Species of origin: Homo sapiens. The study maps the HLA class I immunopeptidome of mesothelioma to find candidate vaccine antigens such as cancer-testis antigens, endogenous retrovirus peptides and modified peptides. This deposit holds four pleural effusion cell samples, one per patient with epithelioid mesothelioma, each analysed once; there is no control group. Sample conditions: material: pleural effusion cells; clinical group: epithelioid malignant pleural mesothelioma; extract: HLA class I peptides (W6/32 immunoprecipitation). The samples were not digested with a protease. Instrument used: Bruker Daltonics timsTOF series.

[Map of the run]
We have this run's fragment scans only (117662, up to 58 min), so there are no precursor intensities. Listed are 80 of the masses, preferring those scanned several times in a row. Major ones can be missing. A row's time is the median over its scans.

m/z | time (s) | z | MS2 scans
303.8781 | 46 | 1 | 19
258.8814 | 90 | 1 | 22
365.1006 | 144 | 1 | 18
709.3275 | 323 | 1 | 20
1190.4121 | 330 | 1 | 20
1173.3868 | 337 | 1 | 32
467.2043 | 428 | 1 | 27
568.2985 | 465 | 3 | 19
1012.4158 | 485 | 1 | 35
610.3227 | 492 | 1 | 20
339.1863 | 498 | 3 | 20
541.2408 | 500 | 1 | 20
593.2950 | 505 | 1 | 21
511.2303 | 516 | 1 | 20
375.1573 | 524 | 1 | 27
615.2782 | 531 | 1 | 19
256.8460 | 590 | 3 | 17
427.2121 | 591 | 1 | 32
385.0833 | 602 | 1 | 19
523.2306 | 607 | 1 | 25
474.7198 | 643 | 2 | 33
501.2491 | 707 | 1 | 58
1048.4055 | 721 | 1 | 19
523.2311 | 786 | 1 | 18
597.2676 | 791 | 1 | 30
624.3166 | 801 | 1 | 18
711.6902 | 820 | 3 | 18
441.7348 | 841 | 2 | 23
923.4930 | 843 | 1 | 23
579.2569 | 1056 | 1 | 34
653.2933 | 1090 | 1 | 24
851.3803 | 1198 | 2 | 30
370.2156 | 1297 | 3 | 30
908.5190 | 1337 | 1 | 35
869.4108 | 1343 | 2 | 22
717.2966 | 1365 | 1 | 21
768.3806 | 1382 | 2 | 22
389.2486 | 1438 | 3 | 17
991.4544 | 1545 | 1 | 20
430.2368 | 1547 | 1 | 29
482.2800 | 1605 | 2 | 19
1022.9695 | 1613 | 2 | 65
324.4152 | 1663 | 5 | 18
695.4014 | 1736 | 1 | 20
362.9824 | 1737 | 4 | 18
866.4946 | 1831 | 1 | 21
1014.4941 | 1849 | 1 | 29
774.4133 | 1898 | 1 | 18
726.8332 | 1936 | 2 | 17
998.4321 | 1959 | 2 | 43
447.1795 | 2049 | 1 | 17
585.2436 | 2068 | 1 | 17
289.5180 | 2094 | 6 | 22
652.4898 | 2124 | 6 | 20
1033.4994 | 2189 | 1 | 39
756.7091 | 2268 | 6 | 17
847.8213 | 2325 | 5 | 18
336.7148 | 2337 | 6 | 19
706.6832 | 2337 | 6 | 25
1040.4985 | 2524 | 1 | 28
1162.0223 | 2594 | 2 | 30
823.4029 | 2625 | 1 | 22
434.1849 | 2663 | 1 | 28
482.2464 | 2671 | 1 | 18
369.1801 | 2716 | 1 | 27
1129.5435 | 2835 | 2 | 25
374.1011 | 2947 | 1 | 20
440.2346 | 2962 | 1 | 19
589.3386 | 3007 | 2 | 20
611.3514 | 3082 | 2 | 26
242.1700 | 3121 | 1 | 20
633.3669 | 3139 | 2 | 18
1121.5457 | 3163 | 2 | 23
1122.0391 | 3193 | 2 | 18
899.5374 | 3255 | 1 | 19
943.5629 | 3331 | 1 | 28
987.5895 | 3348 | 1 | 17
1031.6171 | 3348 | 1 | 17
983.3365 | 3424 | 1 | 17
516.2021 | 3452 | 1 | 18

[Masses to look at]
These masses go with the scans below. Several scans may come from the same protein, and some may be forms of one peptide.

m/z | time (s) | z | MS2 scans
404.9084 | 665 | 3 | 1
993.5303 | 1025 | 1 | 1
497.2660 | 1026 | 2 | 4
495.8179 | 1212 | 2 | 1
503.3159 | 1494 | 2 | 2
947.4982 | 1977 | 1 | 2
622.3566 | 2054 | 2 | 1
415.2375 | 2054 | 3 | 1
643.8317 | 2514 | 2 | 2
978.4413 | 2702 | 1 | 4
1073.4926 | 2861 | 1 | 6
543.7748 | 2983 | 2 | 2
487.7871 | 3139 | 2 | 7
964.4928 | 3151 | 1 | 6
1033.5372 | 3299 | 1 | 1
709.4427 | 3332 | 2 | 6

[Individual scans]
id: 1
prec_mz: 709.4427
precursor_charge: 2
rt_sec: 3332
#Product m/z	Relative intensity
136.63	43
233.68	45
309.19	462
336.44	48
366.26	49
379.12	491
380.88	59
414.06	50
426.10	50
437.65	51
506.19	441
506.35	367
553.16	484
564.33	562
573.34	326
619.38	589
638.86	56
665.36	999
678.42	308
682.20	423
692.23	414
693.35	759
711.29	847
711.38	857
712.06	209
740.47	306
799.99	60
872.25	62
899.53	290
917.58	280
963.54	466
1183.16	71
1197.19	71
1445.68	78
Top hit: none found

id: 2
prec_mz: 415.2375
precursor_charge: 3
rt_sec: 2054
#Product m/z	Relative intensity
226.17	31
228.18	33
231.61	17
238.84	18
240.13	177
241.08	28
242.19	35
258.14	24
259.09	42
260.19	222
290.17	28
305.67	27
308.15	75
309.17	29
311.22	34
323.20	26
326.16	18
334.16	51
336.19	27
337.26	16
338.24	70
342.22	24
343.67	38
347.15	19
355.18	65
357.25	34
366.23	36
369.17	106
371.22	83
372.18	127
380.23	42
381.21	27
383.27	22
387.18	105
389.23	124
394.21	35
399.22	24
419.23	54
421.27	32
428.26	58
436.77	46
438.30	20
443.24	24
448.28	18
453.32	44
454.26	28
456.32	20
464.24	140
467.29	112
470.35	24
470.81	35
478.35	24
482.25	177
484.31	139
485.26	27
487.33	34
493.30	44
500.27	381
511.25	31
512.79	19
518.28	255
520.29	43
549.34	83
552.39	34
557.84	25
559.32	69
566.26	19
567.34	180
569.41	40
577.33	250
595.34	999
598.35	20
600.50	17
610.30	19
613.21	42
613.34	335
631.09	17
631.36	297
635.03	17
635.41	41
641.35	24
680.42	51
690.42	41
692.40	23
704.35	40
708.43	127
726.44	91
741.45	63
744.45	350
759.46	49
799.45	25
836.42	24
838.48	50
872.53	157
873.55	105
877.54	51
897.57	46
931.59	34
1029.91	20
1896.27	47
Top hit: EEIKLLEEKL
Conf.: probable
Runners-up: EELKLLEEKL [outside chance]
Fragment ions under the best match: 595.34 b5-18, 500.27 b4, 744.45 y6, 613.34 b5, 631.36 y5, 518.28 y4, 260.19 y2, 240.13 int. EK-18, 482.25 b4-18, 872.53 y7, 484.31 y8-18^2, 372.18 b3, 708.43 b6-18, 389.23 y3, 369.17 int. EEK-18, 873.55 y7 isotope, 387.18 int. EEK, 726.44 b6, 549.34 y9-17^2, 371.22 y3-18, 428.26 y7-17^2, 419.23 b7-18^2, 436.77 y7^2, 493.30 y8^2, 259.09 b2, 242.19 y2-18, 241.08 b2-18, 485.26 int. LLEE, 557.84 y9^2, 258.14 int. EK

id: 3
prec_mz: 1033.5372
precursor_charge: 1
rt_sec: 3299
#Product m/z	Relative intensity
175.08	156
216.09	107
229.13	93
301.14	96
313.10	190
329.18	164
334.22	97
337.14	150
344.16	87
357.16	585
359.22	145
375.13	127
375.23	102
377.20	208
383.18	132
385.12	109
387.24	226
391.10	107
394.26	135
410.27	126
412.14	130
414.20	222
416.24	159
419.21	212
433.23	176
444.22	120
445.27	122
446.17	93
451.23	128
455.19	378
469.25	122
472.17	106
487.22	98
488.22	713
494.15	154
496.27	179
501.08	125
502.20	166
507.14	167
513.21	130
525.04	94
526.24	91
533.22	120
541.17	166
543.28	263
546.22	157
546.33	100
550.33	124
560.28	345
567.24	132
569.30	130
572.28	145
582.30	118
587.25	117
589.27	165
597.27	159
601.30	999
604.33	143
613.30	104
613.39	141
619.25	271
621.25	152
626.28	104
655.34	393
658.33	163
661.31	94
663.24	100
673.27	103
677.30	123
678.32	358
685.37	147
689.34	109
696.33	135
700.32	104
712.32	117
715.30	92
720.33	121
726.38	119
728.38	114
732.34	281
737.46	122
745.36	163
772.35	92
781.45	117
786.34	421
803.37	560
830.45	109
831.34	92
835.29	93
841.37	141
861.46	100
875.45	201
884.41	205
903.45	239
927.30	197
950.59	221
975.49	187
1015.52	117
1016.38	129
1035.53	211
Top hit: NELMLMAVL
Conf.: secure
Fragment ions: 601.30 b5, 488.22 b4, 357.16 b3, 803.37 b7, 786.34 b7-17, 732.34 b6, 884.41 b8-18, 433.23 y4, 329.18 a3, 1015.52 precursor-18, 216.09 a2, 546.33 y5, 715.30 b6-17

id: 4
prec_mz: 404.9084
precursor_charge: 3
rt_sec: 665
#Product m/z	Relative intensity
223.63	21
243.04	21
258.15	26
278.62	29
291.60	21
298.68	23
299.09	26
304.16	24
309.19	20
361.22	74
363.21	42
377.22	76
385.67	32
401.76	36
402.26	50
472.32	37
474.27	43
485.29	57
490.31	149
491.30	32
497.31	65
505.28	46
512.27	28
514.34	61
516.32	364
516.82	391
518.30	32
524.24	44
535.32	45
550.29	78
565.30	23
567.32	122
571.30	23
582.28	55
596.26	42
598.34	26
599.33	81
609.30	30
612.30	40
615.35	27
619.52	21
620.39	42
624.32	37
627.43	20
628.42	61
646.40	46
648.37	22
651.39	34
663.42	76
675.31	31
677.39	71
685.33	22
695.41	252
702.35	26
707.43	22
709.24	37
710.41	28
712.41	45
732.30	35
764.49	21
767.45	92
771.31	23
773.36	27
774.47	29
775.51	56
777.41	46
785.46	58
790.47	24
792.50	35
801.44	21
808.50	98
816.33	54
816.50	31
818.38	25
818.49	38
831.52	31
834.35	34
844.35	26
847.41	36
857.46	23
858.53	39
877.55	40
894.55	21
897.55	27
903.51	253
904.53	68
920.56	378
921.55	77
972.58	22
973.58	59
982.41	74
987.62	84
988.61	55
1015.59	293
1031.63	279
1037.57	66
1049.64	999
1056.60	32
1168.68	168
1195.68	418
Top hit: RTFLKRTKY
Conf.: secure
Fragment ions: 516.82 b8^2 isotope, 516.32 b8^2, 1031.63 b8, 695.41 y5, 490.31 a4, 567.32 y4, 808.50 y6, 550.29 y4-17, 377.22 a3, 677.39 y5-18, 514.34 int. KRTK, 785.46 b6-17, 646.40 b5, 401.76 b6^2, 491.30 a4 isotope, 518.30 b4, 1056.60 y8, 258.15 b2, 790.47 y6-18

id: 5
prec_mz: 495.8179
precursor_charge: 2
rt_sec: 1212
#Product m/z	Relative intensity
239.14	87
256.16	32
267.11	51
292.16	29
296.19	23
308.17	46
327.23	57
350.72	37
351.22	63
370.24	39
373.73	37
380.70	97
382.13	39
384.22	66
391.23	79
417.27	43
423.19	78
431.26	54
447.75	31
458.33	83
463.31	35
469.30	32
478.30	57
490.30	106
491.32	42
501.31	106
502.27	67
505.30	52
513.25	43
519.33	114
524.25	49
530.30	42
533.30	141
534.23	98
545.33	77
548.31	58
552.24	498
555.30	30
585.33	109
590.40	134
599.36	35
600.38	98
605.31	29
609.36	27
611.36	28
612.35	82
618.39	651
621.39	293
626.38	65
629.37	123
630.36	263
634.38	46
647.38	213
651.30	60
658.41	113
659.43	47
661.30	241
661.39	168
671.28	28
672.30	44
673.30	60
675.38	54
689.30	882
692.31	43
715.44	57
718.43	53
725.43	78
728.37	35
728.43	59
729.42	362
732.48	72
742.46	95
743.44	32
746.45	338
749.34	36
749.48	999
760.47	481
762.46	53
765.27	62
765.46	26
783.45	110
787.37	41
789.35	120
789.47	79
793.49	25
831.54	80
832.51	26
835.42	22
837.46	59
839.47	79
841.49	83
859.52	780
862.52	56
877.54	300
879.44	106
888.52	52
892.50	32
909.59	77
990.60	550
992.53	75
Top hit: IQKYKVVL
Conf.: secure
Fragment ions: 749.48 y6, 859.52 b7, 760.47 b6, 877.54 y7, 621.39 y5, 661.39 b5, 533.30 b4, 519.33 int. KYKV, 490.30 int. YKVV, 742.46 b6-18, 841.49 b7-18, 458.33 y4, 831.54 a7, 391.23 int. YKV, 732.48 y6-17, 548.31 int. QKYK, 327.23 int. KVV, 370.24 b3, 743.44 b6-17

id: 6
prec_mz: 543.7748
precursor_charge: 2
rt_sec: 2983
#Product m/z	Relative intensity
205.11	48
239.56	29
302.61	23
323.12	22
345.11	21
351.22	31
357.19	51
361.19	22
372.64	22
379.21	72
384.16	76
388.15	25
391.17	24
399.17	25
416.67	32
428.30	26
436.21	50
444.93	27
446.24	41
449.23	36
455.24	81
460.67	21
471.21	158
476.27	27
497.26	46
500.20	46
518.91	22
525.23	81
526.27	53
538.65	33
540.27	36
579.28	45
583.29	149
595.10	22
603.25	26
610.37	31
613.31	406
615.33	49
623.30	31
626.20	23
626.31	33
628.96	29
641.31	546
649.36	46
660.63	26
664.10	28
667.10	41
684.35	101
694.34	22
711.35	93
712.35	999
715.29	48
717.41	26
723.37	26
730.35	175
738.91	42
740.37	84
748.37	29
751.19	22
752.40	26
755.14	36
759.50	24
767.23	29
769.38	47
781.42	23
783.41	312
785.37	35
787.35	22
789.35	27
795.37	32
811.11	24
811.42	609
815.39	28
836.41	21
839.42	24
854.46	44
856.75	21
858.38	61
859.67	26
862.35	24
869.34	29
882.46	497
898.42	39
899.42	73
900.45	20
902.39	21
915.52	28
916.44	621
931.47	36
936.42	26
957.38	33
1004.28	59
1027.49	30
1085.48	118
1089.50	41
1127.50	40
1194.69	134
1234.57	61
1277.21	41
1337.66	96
Top hit: AVWFHAVAW
Conf.: secure
Fragment ions: 712.35 b6, 916.44 y7, 811.42 b7, 641.31 b5, 882.46 b8, 783.41 a7, 471.21 int. WFH, 583.29 y5, 684.35 a6, 455.24 int. FHAV, 379.21 int. HAVA, 357.19 b3, 854.46 a8, 446.24 y4, 623.30 b5-18, 694.34 b6-18

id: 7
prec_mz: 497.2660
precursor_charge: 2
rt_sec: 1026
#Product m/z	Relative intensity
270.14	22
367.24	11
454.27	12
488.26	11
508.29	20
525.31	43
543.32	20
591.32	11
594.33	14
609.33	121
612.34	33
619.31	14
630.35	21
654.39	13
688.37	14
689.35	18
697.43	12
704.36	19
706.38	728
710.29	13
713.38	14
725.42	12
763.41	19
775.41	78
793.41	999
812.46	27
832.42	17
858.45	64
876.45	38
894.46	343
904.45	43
Top hit: VTSPIRASY
Conf.: secure
Fragment ions: 793.41 y7, 706.38 y6, 894.46 y8, 609.33 y5, 775.41 y7-18, 525.31 int. PIRAS, 876.45 y8-18, 812.46 b8, 270.14 b3-18, 689.35 y6-17, 688.37 y6-18, 654.39 b6, 454.27 int. SPIR, 697.43 a7, 725.42 b7, 367.24 int. PIR, 488.26 precursor-18^2, 591.32 y5-18

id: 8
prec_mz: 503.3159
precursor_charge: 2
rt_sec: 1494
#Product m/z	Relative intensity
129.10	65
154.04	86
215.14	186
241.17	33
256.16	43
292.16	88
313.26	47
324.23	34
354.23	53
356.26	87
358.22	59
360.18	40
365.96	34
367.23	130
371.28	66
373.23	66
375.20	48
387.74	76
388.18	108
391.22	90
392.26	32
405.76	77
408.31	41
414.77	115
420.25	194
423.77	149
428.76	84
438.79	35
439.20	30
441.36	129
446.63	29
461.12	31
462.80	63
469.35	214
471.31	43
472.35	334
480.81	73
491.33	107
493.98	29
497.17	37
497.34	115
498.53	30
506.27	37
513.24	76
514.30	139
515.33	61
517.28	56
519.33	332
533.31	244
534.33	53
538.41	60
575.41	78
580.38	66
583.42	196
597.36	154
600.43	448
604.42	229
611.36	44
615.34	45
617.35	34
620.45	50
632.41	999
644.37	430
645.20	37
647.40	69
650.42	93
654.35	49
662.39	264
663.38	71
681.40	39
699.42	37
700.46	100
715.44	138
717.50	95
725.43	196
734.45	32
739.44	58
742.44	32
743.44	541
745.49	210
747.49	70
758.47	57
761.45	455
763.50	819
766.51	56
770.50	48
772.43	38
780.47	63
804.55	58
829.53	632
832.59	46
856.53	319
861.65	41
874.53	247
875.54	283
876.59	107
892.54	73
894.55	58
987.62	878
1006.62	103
Top hit: ELYKKVLL
Conf.: secure
Fragment ions: 763.50 y6, 743.44 b6-18, 761.45 b6, 600.43 y5, 644.37 b5-18, 472.35 y4, 519.33 int. YKKV, 856.53 b7-18, 662.39 b5, 874.53 b7, 469.35 int. KKVL, 583.42 y5-17, 215.14 a2, 388.18 b3-18, 876.59 y7, 356.26 int. KKV, 428.76 b7-18^2, 438.79 y7^2

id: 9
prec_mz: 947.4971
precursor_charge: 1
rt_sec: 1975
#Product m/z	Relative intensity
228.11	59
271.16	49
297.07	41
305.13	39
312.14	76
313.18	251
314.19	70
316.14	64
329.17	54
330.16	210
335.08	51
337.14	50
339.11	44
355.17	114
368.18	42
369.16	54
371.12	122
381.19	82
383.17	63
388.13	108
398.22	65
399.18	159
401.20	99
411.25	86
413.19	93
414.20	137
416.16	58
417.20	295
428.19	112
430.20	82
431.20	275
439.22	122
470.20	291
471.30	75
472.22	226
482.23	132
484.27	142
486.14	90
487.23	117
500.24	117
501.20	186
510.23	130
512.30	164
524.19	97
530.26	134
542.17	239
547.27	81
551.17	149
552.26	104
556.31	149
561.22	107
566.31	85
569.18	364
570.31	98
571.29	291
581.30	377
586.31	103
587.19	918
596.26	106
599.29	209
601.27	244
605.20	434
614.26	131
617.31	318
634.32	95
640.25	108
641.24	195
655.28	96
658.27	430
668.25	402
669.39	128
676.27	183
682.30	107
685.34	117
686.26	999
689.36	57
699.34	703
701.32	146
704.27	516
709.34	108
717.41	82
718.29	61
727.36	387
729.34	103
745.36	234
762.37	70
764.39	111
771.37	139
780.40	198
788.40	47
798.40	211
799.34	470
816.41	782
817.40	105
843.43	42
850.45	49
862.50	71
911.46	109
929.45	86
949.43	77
Top hit: TEVSLSQAL
Conf.: secure
Fragment ions: 816.41 b8, 727.36 b7-18, 617.31 b6, 417.20 b4, 745.36 b7, 798.40 b8-18, 330.16 b3, 599.29 b6-18, 399.18 b4-18, 530.26 b5, 817.40 b8 isotope, 401.20 y4-17, 717.41 y7, 788.40 a8

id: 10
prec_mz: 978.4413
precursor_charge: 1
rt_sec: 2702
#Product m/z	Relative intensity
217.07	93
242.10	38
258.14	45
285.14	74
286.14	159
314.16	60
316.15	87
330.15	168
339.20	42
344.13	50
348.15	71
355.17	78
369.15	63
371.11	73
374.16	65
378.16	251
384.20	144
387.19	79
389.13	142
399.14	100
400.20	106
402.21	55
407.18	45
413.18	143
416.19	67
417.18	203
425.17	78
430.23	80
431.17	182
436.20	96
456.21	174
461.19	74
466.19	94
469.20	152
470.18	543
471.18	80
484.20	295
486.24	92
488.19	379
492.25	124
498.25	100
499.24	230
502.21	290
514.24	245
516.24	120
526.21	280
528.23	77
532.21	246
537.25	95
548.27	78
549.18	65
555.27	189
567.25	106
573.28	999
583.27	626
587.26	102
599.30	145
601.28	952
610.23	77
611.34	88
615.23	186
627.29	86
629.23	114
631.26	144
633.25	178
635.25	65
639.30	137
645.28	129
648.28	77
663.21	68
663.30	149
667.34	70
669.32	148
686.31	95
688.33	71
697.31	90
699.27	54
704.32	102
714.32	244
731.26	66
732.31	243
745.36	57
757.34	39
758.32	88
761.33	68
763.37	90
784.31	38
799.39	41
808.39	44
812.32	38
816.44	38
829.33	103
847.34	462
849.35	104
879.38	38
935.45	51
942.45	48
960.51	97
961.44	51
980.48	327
Top hit: SEVDGLMDL
Conf.: secure
Fragment ions: 573.28 a6, 601.28 b6, 583.27 b6-18, 470.18 b5-18, 847.34 b8, 488.19 b5, 378.16 y3, 714.32 b7-18, 732.31 b7, 417.18 int. DGLM, 431.17 b4, 663.30 y6, 645.28 y6-18, 829.33 b8-18, 704.32 a7, 217.07 b2, 316.15 b3, 471.18 b5-18 isotope, 548.27 y5, 961.44 precursor-17

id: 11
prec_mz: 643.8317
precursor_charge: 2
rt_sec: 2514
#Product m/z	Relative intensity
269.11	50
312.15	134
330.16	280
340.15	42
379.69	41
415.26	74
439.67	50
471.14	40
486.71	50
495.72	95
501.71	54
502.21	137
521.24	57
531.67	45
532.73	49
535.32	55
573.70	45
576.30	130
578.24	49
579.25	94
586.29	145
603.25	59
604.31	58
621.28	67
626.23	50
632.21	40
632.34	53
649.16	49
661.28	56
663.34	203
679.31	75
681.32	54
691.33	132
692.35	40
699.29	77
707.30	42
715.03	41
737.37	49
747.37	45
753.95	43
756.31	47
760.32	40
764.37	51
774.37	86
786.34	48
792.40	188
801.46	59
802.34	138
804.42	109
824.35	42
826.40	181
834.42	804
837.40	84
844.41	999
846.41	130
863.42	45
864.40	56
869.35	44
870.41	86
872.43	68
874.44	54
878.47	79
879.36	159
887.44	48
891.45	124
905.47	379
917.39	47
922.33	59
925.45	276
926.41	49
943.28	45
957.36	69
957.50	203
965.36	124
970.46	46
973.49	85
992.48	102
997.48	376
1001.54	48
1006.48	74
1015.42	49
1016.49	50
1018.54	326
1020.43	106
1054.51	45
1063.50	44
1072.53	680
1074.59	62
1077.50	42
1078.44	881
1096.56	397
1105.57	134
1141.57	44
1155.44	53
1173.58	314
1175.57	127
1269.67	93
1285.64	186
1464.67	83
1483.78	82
Top hit: ITDLPDHLLSY
Conf.: secure
Fragment ions: 844.41 y7, 1072.53 y9, 905.47 b8, 1018.54 b9, 1173.58 y10, 330.16 b3, 663.34 int. PDHLLS, 957.50 y8, 792.40 b7, 826.40 y7-18, 312.15 b3-18, 1105.57 b10, 576.30 int. PDHLL, 774.37 b7-18, 632.34 y5, 269.11 y2, 887.44 b8-18, 747.37 y6, 1054.51 y9-18

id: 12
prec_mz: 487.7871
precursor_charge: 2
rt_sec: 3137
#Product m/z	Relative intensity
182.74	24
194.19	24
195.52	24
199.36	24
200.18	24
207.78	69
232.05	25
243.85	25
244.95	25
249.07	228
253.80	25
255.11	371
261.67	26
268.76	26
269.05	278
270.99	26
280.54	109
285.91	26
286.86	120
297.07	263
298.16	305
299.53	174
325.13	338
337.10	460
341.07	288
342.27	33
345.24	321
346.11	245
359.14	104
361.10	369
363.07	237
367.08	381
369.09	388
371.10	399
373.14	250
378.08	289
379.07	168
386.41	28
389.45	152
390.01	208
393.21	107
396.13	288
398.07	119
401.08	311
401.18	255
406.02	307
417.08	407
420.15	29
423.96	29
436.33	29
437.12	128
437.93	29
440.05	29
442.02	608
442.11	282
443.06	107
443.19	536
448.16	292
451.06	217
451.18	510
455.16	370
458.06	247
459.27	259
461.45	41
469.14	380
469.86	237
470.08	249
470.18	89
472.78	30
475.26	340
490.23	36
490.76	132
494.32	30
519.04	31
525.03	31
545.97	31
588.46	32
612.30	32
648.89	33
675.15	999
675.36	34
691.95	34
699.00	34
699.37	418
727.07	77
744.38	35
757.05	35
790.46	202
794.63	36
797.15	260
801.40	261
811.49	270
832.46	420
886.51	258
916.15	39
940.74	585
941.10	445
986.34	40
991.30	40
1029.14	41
Top hit: no confident match

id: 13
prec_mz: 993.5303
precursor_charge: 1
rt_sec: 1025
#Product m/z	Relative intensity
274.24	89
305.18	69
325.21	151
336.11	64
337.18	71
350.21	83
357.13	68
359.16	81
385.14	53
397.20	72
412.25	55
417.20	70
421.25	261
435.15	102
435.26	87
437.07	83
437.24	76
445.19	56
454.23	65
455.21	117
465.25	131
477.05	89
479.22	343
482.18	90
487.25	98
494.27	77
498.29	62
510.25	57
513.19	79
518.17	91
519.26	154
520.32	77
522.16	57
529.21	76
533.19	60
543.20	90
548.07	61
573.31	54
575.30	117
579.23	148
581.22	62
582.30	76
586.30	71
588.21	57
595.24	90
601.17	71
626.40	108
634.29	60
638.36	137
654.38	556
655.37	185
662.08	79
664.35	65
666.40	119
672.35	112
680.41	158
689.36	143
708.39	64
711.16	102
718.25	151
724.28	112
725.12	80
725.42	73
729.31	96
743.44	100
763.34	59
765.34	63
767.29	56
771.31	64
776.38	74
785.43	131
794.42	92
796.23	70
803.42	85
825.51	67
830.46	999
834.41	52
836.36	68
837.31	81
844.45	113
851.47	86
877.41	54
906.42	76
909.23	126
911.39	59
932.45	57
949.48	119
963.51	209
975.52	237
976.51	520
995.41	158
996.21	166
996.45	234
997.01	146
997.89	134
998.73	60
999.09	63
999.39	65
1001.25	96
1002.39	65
Top hit: VTSPIRASY
Conf.: probable
Fragment ions: 654.38 b6, 976.51 precursor-17, 479.22 y4-17, 975.52 precursor-18, 689.36 y6-17, 626.40 a6, 776.38 y7-17, 725.42 b7, 708.39 b7-17, 498.29 b5, 877.41 y8-17

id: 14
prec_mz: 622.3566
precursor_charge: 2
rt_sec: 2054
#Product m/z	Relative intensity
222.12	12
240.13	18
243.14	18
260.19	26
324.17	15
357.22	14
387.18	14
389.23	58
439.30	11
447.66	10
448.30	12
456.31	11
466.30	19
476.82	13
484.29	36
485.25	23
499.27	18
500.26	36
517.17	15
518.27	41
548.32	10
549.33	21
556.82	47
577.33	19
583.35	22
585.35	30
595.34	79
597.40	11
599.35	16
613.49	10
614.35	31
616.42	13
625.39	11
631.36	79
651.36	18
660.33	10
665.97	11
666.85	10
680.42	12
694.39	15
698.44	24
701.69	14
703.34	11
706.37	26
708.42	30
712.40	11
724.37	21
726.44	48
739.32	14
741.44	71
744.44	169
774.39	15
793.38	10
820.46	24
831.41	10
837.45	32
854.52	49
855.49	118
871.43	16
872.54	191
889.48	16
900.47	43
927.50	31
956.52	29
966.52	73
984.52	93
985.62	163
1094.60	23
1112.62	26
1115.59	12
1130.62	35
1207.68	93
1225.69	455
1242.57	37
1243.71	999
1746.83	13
The same neutral mass as scan 2, at another charge and at about the same time. Shared peaks include scan 2's b4, b6, y2, y3, y4, y5, y6 and y7.
Top hit: EEIKLLEEKL
Conf.: probable
Runners-up: EELKLLEEKL [outside chance]
Fragment ions under the best match: 1243.71 precursor, 872.54 y7, 744.44 y6, 985.62 y8, 855.49 b7, 984.52 b8, 595.34 b5-18, 631.36 y5, 966.52 b8-18, 389.23 y3, 854.52 y7-18, 726.44 b6, 556.82 b9^2, 518.27 y4, 500.26 b4, 484.29 y8-18^2, 837.45 b7-18, 614.35 y5-17, 708.42 b6-18, 956.52 a8, 260.19 y2, 1112.62 b9, 698.44 a6, 485.25 int. LLEE, 1094.60 b9-18, 549.33 y9-17^2, 387.18 int. EEK

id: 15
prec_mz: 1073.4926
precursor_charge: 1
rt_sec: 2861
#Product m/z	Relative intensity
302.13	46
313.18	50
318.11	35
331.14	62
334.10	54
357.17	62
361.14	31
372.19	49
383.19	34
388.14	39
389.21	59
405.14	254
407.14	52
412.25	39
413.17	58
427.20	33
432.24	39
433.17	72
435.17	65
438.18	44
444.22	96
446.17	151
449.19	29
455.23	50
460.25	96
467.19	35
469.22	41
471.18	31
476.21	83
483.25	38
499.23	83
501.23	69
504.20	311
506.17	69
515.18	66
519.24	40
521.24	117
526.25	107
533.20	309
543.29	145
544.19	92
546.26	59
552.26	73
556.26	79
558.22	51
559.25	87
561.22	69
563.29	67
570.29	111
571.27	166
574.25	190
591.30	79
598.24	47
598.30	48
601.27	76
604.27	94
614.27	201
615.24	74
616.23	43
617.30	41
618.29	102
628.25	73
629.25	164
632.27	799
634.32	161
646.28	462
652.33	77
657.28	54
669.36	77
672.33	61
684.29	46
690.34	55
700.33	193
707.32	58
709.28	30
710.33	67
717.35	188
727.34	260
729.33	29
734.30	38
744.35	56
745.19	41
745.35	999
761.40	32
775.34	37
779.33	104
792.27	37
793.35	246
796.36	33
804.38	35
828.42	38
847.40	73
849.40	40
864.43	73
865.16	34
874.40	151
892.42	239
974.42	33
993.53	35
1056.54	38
Top hit: VSDMAQLFY
Conf.: secure
Fragment ions: 745.35 b7, 632.27 b6, 504.20 b5, 727.34 b7-18, 405.14 int. SDMA, 892.42 b8, 717.35 a7, 446.17 int. DMAQ, 874.40 b8-18, 570.29 y4, 444.22 int. MAQL, 460.25 int. AQLF, 604.27 a6, 476.21 a5, 615.24 b6-17, 864.43 a8, 433.17 b4, 331.14 int. MAQ, 389.21 int. QLF, 334.10 int. SDM, 313.18 int. AQL, 302.13 b3, 318.11 int. DMA, 974.42 y8

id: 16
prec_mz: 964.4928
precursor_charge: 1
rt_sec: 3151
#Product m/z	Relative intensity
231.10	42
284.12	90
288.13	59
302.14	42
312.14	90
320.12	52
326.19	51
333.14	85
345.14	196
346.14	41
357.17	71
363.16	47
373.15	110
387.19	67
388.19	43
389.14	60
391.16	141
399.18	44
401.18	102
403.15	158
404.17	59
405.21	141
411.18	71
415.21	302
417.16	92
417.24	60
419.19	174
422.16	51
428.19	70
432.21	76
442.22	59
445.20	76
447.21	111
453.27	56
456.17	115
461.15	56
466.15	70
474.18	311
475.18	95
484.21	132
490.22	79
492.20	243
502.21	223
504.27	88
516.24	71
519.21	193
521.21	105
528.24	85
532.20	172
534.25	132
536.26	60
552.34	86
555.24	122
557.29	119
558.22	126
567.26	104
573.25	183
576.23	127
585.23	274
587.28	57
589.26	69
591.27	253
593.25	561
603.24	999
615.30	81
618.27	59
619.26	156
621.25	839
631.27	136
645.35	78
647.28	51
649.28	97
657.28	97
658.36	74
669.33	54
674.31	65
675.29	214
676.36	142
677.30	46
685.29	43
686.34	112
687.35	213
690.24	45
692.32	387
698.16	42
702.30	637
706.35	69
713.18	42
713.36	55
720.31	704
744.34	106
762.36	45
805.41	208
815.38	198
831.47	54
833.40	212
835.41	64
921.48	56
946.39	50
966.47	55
Top hit: TEADGFVLL
Conf.: probable
Fragment ions: 603.24 b6-18, 621.25 b6, 720.31 b7, 702.30 b7-18, 593.25 a6, 692.32 a7, 474.18 b5, 833.40 b8, 805.41 a8, 815.38 b8-18, 419.19 int. DGFV, 391.16 int. ADGF, 456.17 b5-18, 417.16 b4, 645.35 y6-18, 417.24 int. GFVL, 320.12 int. DGF, 302.14 b3, 231.10 b2

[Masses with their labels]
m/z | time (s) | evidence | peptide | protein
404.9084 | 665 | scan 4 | RTFLKRTKY | NME7
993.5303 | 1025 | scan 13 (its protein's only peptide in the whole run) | VTSPIRASY | MFAP3 (rests on one peptide)
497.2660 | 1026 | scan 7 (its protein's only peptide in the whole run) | VTSPIRASY | MFAP3 (rests on one peptide)
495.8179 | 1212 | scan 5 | IQKYKVVL | CYP27A1
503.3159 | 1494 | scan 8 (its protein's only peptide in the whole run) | ELYKKVLL | LINS1 (rests on one peptide)
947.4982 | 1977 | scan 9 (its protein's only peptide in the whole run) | TEVSLSQAL | NCOA5 (rests on one peptide)
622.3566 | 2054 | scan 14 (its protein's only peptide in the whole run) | EEIKLLEEKL | TPM2 (or a close relative) (rests on one peptide)
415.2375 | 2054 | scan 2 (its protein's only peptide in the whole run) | EEIKLLEEKL | TPM2 (or a close relative) (rests on one peptide)
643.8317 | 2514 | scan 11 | ITDLPDHLLSY | UMAD1
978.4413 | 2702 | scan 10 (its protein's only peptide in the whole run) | SEVDGLMDL | DHDDS (rests on one peptide)
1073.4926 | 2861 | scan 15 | VSDMAQLFY | CYP27A1
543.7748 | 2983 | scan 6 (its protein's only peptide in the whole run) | AVWFHAVAW | FZD6 (rests on one peptide)
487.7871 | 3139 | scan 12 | unknown | -
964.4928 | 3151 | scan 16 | TEADGFVLL | UMAD1
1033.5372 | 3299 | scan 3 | NELMLMAVL | COPZ1
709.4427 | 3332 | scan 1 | unknown | -

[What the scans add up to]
- Scans 5 and 15: 2 peptides of Sterol 26-hydroxylase, mitochondrial (CYP27A1, Q02318). These scans cover residues 202-210 and 494-501 of its 531 residues.
- Scans 11 and 16: 2 peptides of UBAP1-MVB12-associated (UMA)-domain containing protein 1 (UMAD1, C9J7I0). These scans cover residues 19-27 and 104-114 of its 137 residues.